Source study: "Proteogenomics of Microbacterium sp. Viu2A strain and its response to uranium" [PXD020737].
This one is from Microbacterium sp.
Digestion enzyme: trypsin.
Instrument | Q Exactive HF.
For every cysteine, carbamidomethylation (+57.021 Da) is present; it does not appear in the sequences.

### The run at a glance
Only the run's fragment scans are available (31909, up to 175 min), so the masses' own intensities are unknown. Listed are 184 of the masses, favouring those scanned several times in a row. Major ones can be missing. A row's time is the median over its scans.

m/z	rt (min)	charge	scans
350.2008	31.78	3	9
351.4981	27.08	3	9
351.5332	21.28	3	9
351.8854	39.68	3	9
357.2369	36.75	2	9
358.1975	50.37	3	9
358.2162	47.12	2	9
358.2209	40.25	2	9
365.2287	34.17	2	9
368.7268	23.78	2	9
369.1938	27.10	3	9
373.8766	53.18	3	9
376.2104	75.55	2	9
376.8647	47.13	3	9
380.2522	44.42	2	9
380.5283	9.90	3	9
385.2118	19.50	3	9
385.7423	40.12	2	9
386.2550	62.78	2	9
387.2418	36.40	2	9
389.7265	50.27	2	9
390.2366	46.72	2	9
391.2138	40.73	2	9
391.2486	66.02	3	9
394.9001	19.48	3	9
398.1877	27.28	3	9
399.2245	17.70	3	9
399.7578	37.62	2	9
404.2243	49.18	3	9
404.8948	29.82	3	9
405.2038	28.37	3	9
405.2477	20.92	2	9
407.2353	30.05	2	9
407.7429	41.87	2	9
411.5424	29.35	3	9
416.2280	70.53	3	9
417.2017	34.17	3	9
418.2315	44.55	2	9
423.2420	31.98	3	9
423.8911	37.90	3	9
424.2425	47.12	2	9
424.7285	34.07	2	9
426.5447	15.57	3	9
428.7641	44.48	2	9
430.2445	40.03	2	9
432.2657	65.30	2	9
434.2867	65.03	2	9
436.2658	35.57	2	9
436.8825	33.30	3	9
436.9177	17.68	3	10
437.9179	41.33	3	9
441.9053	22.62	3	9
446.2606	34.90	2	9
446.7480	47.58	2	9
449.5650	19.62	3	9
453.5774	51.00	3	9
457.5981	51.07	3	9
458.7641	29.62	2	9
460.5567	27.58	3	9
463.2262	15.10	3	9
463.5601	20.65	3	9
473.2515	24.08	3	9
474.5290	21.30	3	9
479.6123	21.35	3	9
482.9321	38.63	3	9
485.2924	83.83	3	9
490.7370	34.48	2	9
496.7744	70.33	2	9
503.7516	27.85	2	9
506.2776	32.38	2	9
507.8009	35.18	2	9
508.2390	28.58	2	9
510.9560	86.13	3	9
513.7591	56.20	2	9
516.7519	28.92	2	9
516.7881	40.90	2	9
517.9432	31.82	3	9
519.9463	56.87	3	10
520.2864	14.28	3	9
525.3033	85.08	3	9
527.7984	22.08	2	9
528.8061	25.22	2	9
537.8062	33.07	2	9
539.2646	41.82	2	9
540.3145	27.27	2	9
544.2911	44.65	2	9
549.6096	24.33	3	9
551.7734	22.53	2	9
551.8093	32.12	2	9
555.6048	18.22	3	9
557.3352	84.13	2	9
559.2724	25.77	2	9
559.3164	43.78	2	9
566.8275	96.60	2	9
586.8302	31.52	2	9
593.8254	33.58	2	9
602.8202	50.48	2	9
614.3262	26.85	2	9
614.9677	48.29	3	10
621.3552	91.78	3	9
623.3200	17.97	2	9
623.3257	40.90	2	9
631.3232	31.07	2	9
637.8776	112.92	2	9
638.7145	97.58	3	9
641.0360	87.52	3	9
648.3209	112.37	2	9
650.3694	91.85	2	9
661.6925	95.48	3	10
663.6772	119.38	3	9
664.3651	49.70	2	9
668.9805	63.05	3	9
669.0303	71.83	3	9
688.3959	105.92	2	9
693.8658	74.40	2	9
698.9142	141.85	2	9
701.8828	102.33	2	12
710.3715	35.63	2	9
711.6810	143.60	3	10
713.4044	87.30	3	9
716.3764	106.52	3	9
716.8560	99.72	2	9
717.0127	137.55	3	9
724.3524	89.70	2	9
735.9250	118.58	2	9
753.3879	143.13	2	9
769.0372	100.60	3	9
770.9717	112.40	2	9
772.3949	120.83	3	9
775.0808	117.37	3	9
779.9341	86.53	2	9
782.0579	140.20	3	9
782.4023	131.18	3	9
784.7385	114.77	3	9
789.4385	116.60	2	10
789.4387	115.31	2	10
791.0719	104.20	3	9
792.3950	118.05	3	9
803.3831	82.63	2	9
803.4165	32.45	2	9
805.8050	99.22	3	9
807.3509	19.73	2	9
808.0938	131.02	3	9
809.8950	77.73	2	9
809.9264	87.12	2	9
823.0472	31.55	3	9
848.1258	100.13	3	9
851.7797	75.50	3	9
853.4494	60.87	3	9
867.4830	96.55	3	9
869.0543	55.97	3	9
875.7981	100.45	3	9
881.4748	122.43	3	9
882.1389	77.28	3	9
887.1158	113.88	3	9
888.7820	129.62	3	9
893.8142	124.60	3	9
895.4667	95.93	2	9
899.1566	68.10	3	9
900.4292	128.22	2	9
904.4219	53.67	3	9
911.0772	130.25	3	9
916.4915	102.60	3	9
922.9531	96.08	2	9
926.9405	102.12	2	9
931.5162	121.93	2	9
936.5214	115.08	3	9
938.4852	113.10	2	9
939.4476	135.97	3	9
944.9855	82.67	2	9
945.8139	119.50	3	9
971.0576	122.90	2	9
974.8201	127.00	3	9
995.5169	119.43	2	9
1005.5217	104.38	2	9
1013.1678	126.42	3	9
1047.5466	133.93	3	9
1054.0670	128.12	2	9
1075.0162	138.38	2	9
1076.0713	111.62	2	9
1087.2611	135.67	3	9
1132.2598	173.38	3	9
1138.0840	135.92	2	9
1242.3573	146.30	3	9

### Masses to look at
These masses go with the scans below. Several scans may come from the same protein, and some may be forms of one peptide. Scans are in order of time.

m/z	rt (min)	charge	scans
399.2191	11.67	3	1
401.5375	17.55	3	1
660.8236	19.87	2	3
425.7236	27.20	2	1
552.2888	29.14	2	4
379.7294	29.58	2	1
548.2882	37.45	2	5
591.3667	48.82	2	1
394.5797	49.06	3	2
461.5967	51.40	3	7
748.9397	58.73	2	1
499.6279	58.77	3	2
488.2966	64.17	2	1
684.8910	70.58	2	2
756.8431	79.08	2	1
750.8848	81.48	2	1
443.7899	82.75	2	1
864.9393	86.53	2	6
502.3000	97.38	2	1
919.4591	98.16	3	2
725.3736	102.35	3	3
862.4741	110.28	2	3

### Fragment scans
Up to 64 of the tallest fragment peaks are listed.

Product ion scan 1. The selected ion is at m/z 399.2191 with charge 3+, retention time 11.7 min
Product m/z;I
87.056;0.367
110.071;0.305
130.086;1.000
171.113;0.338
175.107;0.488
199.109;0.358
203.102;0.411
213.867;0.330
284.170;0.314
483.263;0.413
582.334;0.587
First choice: TTNPTVVAQHK
Estimated confidence: 90%
Source protein: Probable malate:quinone oxidoreductase (mqo, A0A4Y4B1B1, Microbacterium maritypicum)
Peak labels: 87.056 [immonium N], 110.071 [immonium H], 130.086 [y(1)-NH3], 171.113 [internal VA], 175.107 [a(2)], 199.109 [internal PT], 203.102 [b(2)], 284.170 [y(2)], 483.263 [y(4)], 582.334 [y(5)]

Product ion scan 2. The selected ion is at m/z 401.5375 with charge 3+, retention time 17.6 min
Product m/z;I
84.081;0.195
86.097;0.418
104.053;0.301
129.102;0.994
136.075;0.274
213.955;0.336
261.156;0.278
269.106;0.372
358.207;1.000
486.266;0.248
First choice: MHGEYKVPGGK
Estimated confidence: 90%
Source protein: Biotin/lipoate A/B protein ligase family protein (PWF71_15000, A0AAJ5VAB9, Microbacterium maritypicum)
Peak labels: 84.081 [immonium K-NH3], 104.053 [immonium M], 129.102 [y(1)-H2O], 136.075 [immonium Y], 261.156 [y(3)], 269.106 [b(2)], 358.207 [y(4)]

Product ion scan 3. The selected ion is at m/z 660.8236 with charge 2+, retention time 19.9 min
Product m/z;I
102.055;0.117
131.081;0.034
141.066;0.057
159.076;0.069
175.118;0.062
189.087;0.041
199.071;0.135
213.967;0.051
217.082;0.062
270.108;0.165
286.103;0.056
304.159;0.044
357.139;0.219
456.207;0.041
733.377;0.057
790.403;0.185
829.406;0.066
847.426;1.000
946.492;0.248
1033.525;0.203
First choice: ASESVGGTQTVER
Estimated confidence: 99%
Source protein: IclR family transcriptional regulator (F6W70_14975, A0AAD3X1U8, Microbacterium maritypicum)
Peak labels: 102.055 [immonium E], 131.081 [a(2)], 141.066 [b(2)-H2O], 159.076 [b(2)], 175.118 [y(1)], 189.087 [internal SE-CO], 199.071 [internal SE-H2O], 217.082 [internal SE], 270.108 [b(3)-H2O], 304.159 [y(2)], 357.139 [b(4)-H2O], 456.207 [b(5)-H2O], 733.377 [y(6)], 790.403 [y(7)], 829.406 [y(8)-H2O], 847.426 [y(8)], 946.492 [y(9)], 1033.525 [y(10)]

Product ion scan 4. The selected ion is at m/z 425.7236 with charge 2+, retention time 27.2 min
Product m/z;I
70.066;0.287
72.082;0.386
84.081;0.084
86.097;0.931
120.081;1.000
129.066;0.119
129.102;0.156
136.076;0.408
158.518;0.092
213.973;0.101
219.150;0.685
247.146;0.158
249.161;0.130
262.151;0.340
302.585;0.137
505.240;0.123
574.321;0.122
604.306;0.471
First choice: FVVQDSR
Estimated confidence: 95%
Source protein: IclR family transcriptional regulator (F6W70_14975, A0AAD3X1U8, Microbacterium maritypicum)
Peak labels: 72.082 [immonium V], 120.081 [immonium F], 219.150 [a(2)], 247.146 [b(2)], 262.151 [y(2)], 505.240 [y(4)], 604.306 [y(5)]

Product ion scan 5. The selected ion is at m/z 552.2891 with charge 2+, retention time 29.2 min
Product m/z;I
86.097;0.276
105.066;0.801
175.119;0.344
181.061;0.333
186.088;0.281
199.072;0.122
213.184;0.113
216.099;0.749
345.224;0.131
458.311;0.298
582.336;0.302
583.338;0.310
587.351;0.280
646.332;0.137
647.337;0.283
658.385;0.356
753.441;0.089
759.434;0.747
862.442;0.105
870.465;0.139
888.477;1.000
First choice: SQETAEIVAR
Estimated confidence: 99%
Source protein: Glycerol-3-phosphate dehydrogenase [NAD(P)+] (gpsA, A0AAJ5SL08, Microbacterium maritypicum)
Peak labels: 86.097 [immonium L/I], 175.119 [y(1)], 199.072 [b(2)-NH3], 216.099 [b(2)], 345.224 [y(3)], 458.311 [y(4)], 587.351 [y(5)], 658.385 [y(6)], 759.434 [y(7)], 870.465 [y(8)-H2O], 888.477 [y(8)]

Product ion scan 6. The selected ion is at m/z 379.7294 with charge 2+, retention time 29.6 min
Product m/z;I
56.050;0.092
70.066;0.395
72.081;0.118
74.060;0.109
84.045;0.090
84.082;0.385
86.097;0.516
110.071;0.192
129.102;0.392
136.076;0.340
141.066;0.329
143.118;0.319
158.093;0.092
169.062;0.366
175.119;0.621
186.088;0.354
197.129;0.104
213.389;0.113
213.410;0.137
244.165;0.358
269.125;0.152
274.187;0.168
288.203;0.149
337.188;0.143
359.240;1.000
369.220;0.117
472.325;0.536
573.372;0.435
First choice: ANTLALR
Estimated confidence: 99%
Source protein: 30S ribosomal protein S7 (rpsG, A0ACD4B4C4, Microbacterium maritypicum)
Peak labels: 74.060 [immonium T], 86.097 [immonium L/I], 158.093 [a(2)], 169.062 [b(2)-NH3], 175.119 [y(1)], 186.088 [b(2)], 269.125 [b(3)-H2O], 288.203 [y(2)], 359.240 [y(3)], 472.325 [y(4)], 573.372 [y(5)]

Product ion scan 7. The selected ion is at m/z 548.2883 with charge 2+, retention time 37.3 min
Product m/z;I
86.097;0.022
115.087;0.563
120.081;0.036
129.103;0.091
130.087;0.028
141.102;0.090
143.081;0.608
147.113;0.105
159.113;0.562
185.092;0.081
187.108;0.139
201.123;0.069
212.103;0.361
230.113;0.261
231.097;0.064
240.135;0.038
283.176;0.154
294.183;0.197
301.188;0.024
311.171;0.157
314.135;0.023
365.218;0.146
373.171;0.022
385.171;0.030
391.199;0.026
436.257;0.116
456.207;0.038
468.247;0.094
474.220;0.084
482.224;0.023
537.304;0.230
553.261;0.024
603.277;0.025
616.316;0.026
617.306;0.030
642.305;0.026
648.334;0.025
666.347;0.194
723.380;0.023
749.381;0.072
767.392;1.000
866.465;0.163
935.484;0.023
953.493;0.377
First choice: AASPALPDEPK
Estimated confidence: 90%
Source protein: 2-succinyl-5-enolpyruvyl-6-hydroxy-3-cyclohexene-1-carboxylate synthase (menD, A0A2T7VWR2, Microbacterium testaceum)
Peak labels: 86.097 [immonium L/I], 115.087 [a(2)], 129.103 [y(1)-H2O], 130.087 [y(1)-NH3], 143.081 [b(2)], 147.113 [y(1)], 185.092 [internal SP], 212.103 [b(3)-H2O], 230.113 [b(3)], 468.247 [y(9)-H2O++], 866.465 [y(8)], 935.484 [y(9)-H2O], 953.493 [y(9)]

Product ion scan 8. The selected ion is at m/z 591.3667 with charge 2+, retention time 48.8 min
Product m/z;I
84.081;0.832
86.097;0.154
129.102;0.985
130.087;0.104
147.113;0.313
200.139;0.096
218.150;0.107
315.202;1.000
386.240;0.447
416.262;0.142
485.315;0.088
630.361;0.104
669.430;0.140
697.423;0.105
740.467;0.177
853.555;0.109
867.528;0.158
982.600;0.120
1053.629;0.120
First choice: KAELAALVAPAK
Estimated confidence: 99%
Source protein: Ribosome-binding ATPase YchF (ychF, A0AAD3X3V4, Microbacterium maritypicum)
Peak labels: 84.081 [immonium K-NH3], 86.097 [immonium L/I], 129.102 [y(1)-H2O], 130.087 [y(1)-NH3], 147.113 [y(1)], 200.139 [b(2)], 218.150 [y(2)], 315.202 [y(3)], 386.240 [y(4)], 485.315 [y(5)], 669.430 [y(7)], 697.423 [b(7)], 740.467 [y(8)], 853.555 [y(9)], 867.528 [b(9)], 982.600 [y(10)], 1053.629 [y(11)]

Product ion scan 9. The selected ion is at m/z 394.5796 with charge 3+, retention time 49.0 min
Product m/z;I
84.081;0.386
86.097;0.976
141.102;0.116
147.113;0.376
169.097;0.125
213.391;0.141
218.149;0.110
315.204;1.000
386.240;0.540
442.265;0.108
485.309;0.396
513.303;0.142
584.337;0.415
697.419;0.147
Same neutral mass as scan 8, at another charge and at about the same time. The peaks in common include scan 8's b(7), y(1), y(2), y(3), y(4) and y(5).
First choice: KAELAALVAPAK
Estimated confidence: 99%
Source protein: Ribosome-binding ATPase YchF (ychF, A0AAD3X3V4, Microbacterium maritypicum)
Peak labels: 84.081 [immonium K-NH3], 86.097 [immonium L/I], 141.102 [internal AP-CO], 147.113 [y(1)], 169.097 [internal AP], 218.149 [y(2)], 315.204 [y(3)], 386.240 [y(4)], 442.265 [b(4)], 485.309 [y(5)], 513.303 [b(5)], 584.337 [b(6)], 697.419 [b(7)]

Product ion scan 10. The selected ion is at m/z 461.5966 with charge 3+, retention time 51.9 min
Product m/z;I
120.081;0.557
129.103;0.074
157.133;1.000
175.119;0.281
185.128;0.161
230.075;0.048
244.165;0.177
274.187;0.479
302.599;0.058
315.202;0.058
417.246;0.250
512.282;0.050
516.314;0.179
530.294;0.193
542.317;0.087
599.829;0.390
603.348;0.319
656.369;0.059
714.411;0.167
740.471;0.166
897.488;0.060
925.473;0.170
First choice: ALDNVRPTLEVR
Estimated confidence: 99%
Source protein: 30S ribosomal protein S7 (rpsG, A0ACD4B4C4, Microbacterium maritypicum)
Peak labels: 157.133 [a(2)], 175.119 [y(1)], 185.128 [b(2)], 230.075 [internal DN], 274.187 [y(2)], 516.314 [y(4)], 542.317 [y(9)++], 599.829 [y(10)++], 656.369 [y(11)++], 714.411 [y(6)]

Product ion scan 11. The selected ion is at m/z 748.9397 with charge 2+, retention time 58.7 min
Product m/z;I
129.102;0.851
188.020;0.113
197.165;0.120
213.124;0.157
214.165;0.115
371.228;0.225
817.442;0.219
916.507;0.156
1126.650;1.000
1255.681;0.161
First choice: KIEPIVLETANAAK
Estimated confidence: 90%
Source protein: Ribosome-binding ATPase YchF (ychF, A0AAD3X3V4, Microbacterium maritypicum)
Peak labels: 129.102 [y(1)-H2O], 371.228 [b(3)], 817.442 [y(8)], 916.507 [y(9)], 1126.650 [y(11)], 1255.681 [y(12)]

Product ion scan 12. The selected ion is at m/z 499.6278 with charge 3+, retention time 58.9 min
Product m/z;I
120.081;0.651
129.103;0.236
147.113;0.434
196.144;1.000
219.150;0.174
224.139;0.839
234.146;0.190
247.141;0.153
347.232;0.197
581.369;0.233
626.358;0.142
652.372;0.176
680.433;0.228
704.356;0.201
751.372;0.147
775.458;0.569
First choice: KIEPIVLETANAAK
Estimated confidence: 90%
Source protein: Ribosome-binding ATPase YchF (ychF, A0AAD3X3V4, Microbacterium maritypicum)
Peak labels: 129.103 [y(1)-H2O], 147.113 [y(1)], 581.369 [b(5)], 680.433 [b(6)], 704.356 [y(7)]

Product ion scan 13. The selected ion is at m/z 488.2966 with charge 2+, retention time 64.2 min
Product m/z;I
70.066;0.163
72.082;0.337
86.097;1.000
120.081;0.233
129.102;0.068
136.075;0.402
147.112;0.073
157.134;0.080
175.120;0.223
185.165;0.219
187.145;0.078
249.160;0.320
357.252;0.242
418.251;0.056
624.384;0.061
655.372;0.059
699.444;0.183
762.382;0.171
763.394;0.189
First choice: LYATGLPLK
Estimated confidence: 90%
Source protein: Response regulator (PWF71_05645, A0AAJ6ASL8, Microbacterium maritypicum)
Peak labels: 70.066 [immonium P], 86.097 [immonium L/I], 129.102 [y(1)-H2O], 136.075 [immonium Y], 147.112 [y(1)], 249.160 [a(2)], 357.252 [y(3)], 699.444 [y(7)]

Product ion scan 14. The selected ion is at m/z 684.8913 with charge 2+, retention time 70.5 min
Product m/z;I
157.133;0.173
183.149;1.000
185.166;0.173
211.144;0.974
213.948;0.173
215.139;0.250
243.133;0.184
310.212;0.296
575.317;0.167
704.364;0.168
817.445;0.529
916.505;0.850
Relative to scan 11, the neutral mass is about 128.10 Da lighter. Recurring here: scan 11's y(8) and y(9). Shifted by that mass: that scan's b(3) to 243.133 (b(2) here).
First choice: IEPIVLETANAAK
Estimated confidence: 90%
Source protein: Ribosome-binding ATPase YchF (ychF, A0AAD3X3V4, Microbacterium maritypicum)
Peak labels: 183.149 [internal PI-CO], 211.144 [internal PI], 215.139 [a(2)], 243.133 [b(2)], 310.212 [internal PIV], 575.317 [y(6)], 704.364 [y(7)], 817.445 [y(8)], 916.505 [y(9)]

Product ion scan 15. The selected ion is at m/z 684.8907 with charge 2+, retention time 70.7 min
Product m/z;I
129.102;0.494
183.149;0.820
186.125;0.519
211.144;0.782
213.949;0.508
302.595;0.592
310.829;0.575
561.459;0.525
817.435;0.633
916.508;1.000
First choice: IEPIVLETANAAK
Estimated confidence: 60%
Source protein: Ribosome-binding ATPase YchF (ychF, A0AAD3X3V4, Microbacterium maritypicum), if the peptide is right
Peak labels: 129.102 [y(1)-H2O], 817.435 [y(8)], 916.508 [y(9)]

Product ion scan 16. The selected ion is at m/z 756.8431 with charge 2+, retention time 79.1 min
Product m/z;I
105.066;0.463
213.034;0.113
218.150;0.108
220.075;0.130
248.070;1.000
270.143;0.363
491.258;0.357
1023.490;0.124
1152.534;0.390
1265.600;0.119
First choice: SCIENGDFVSWAK
Estimated confidence: 90%
Source protein: Thioredoxin-like fold domain-containing protein (MLI01_05460, A0A4Y4B1L0, Microbacterium maritypicum)
Peak labels: 218.150 [y(2)], 220.075 [a(2)], 248.070 [b(2)], 491.258 [y(4)], 1023.490 [y(9)], 1152.534 [y(10)]

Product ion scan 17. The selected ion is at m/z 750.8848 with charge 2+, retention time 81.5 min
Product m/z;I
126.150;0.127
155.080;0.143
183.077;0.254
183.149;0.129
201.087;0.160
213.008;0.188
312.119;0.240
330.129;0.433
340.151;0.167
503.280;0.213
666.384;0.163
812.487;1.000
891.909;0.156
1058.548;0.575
First choice: EAEIDMPIVEQVK
Estimated confidence: 90%
Source protein: Glycerol-3-phosphate dehydrogenase [NAD(P)+] (gpsA, A0AAJ5SL08, Microbacterium maritypicum)
Peak labels: 183.077 [b(2)-H2O], 201.087 [b(2)], 312.119 [b(3)-H2O], 330.129 [b(3)], 503.280 [y(4)], 666.384 [internal PIVEQV], 812.487 [y(7)], 1058.548 [y(9)]

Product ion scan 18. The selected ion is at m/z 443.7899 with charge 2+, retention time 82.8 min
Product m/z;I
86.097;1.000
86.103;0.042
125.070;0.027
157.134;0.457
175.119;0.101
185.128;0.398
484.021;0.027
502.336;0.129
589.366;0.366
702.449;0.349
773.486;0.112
First choice: LALSTLLR
Estimated confidence: 99%
Source protein: Valine--tRNA ligase (valS, A0AAD3X5E4, Microbacterium maritypicum)
Peak labels: 86.097 [immonium L/I], 157.134 [a(2)], 175.119 [y(1)], 185.128 [b(2)], 502.336 [y(4)], 589.366 [y(5)], 702.449 [y(6)], 773.486 [y(7)]

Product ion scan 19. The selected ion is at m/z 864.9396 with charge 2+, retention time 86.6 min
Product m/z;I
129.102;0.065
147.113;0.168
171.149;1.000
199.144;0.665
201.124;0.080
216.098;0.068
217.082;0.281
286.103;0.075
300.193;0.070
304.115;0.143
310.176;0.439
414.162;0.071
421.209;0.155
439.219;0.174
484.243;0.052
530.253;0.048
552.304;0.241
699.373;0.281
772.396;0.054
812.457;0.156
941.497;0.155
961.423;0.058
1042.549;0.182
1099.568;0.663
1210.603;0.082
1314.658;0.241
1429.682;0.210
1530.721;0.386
First choice: VVTDSQGTELFLEYK
Estimated confidence: 99%
Source protein: 50S ribosomal protein L32 (rpmF, A0ACD4B1I9, Microbacterium maritypicum)
Peak labels: 129.102 [y(1)-H2O], 147.113 [y(1)], 171.149 [a(2)], 199.144 [b(2)], 201.124 [internal VT], 216.098 [internal SQ], 217.082 [internal TD], 286.103 [internal TDS-H2O], 300.193 [b(3)], 304.115 [internal TDS], 310.176 [y(2)], 421.209 [y(3)-H2O], 439.219 [y(3)], 484.243 [b(5)-H2O], 552.304 [y(4)], 699.373 [y(5)], 812.457 [y(6)], 941.497 [y(7)], 1042.549 [y(8)], 1099.568 [y(9)], 1210.603 [y(10)-NH3], 1314.658 [y(11)], 1429.682 [y(12)], 1530.721 [y(13)]

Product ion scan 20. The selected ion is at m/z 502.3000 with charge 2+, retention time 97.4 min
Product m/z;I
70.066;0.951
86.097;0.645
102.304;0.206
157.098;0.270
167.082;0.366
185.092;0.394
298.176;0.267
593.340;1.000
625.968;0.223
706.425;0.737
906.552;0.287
First choice: PSIIGFLTR
Estimated confidence: 90%
Peak labels: 70.066 [immonium P], 86.097 [immonium L/I], 157.098 [a(2)], 167.082 [b(2)-H2O], 185.092 [b(2)], 298.176 [b(3)], 593.340 [y(5)], 706.425 [y(6)]

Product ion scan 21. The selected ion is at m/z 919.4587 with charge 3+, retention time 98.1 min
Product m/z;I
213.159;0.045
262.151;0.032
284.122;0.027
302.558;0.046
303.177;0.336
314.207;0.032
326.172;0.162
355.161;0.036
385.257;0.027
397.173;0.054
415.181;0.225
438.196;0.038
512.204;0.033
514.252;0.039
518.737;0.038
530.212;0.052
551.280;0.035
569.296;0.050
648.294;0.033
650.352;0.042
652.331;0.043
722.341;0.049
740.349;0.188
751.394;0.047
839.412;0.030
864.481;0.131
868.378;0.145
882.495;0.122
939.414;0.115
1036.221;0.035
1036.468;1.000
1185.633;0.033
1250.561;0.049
First choice: VLTPDAATLPIDPTTDVPAGYTEDQR
Estimated confidence: 90%
Source protein: Valine--tRNA ligase (valS, A0AAD3X5E4, Microbacterium maritypicum)
Peak labels: 213.159 [b(2)], 284.122 [internal PDA], 303.177 [y(2)], 314.207 [b(3)], 326.172 [internal PID], 355.161 [internal PDAA], 397.173 [y(6)-H2O++], 415.181 [internal DPTT], 514.252 [internal PTTDV], 518.737 [y(9)++], 569.296 [internal PDAATL], 648.294 [y(5)], 650.352 [b(7)-H2O], 751.394 [b(8)-H2O], 864.481 [b(9)-H2O], 868.378 [y(7)], 882.495 [b(9)], 939.414 [y(8)], 1036.468 [y(9)], 1250.561 [y(11)]

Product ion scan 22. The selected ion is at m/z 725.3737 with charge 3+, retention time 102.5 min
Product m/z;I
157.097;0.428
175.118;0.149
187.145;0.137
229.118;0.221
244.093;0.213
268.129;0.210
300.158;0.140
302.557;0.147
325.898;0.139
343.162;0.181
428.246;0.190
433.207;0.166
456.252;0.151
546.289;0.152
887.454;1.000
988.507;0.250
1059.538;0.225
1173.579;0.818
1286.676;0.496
First choice: GVLDAPSTFINATPHMTFVR
Estimated confidence: 90%
Source protein: Probable malate:quinone oxidoreductase (mqo, A0A4Y4B1B1, Microbacterium maritypicum)
Peak labels: 157.097 [b(2)], 175.118 [y(1)], 229.118 [internal LD], 433.207 [internal PSTF], 546.289 [internal PSTFI], 887.454 [y(7)], 988.507 [y(8)], 1059.538 [y(9)], 1173.579 [y(10)], 1286.676 [y(11)]

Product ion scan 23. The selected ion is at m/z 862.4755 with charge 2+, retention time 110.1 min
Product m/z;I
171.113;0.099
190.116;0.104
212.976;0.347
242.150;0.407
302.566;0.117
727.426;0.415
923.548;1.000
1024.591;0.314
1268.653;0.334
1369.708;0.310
First choice: ALGLTDETPVPLGWVR
Estimated confidence: 90%
Source protein: UDP-N-acetylenolpyruvoylglucosamine reductase (murB, A0AAD3X5M5, Microbacterium maritypicum)
Peak labels: 171.113 [internal LG], 242.150 [b(3)], 727.426 [y(6)], 923.548 [y(8)], 1024.591 [y(9)], 1268.653 [y(11)], 1369.708 [y(12)]

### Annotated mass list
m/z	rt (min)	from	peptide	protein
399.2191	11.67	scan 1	TTNPTVVAQHK	mqo
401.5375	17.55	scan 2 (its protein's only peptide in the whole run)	MHGEYKVPGGK	Biotin/lipoate A/B protein ligase family protein (A0AAJ5VAB9) (rests on one peptide)
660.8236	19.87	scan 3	ASESVGGTQTVER	IclR family transcriptional regulator (A0AAD3X1U8)
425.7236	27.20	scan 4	FVVQDSR	IclR family transcriptional regulator (A0AAD3X1U8)
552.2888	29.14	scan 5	SQETAEIVAR	gpsA
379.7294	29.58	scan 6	ANTLALR	rpsG
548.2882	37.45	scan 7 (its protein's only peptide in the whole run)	AASPALPDEPK	menD (rests on one peptide)
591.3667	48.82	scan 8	KAELAALVAPAK	ychF
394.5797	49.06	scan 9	KAELAALVAPAK	ychF
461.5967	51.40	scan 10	ALDNVRPTLEVR	rpsG
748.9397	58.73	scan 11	KIEPIVLETANAAK	ychF
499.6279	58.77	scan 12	KIEPIVLETANAAK	ychF
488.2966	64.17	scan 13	LYATGLPLK	Response regulator (A0AAJ6ASL8)
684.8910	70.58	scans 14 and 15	IEPIVLETANAAK	ychF
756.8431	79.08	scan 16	SCIENGDFVSWAK	Thioredoxin-like fold domain-containing protein (A0A4Y4B1L0)
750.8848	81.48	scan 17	EAEIDMPIVEQVK	gpsA
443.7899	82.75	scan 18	LALSTLLR	valS
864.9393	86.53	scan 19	VVTDSQGTELFLEYK	rpmF
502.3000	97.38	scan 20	PSIIGFLTR	-
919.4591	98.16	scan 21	VLTPDAATLPIDPTTDVPAGYTEDQR	valS
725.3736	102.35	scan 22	GVLDAPSTFINATPHMTFVR	mqo
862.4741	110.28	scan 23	ALGLTDETPVPLGWVR	murB

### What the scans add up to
- Scans 1 and 22: 2 peptides of Probable malate:quinone oxidoreductase (mqo, A0A4Y4B1B1, Microbacterium maritypicum). These scans cover residues 99-118 and 271-281 of its 490 residues.
- Scans 3 and 4: 2 peptides of IclR family transcriptional regulator (F6W70_14975, A0AAD3X1U8, Microbacterium maritypicum). These scans cover residues 2-14 and 57-63 of its 267 residues.
- Scans 5 and 17: 2 peptides of Glycerol-3-phosphate dehydrogenase [NAD(P)+] (gpsA, A0AAJ5SL08, Microbacterium maritypicum). These scans cover residues 167-176 and 305-317 of its 377 residues.
- Scans 6 and 10: 2 peptides of 30S ribosomal protein S7 (rpsG, A0ACD4B4C4, Microbacterium maritypicum). These scans cover residues 65-76 and 96-102 of its 156 residues.
- Scans 8, 9, 11, 12 and 14: 3 peptides of Ribosome-binding ATPase YchF (ychF, A0AAD3X3V4, Microbacterium maritypicum). These scans cover residues 155-168 and 215-226 of its 357 residues. Scan 15 may belong here too.
- Scans 18 and 21: 2 peptides of Valine--tRNA ligase (valS, A0AAD3X5E4, Microbacterium maritypicum). These scans cover residues 489-514 and 747-754 of its 871 residues.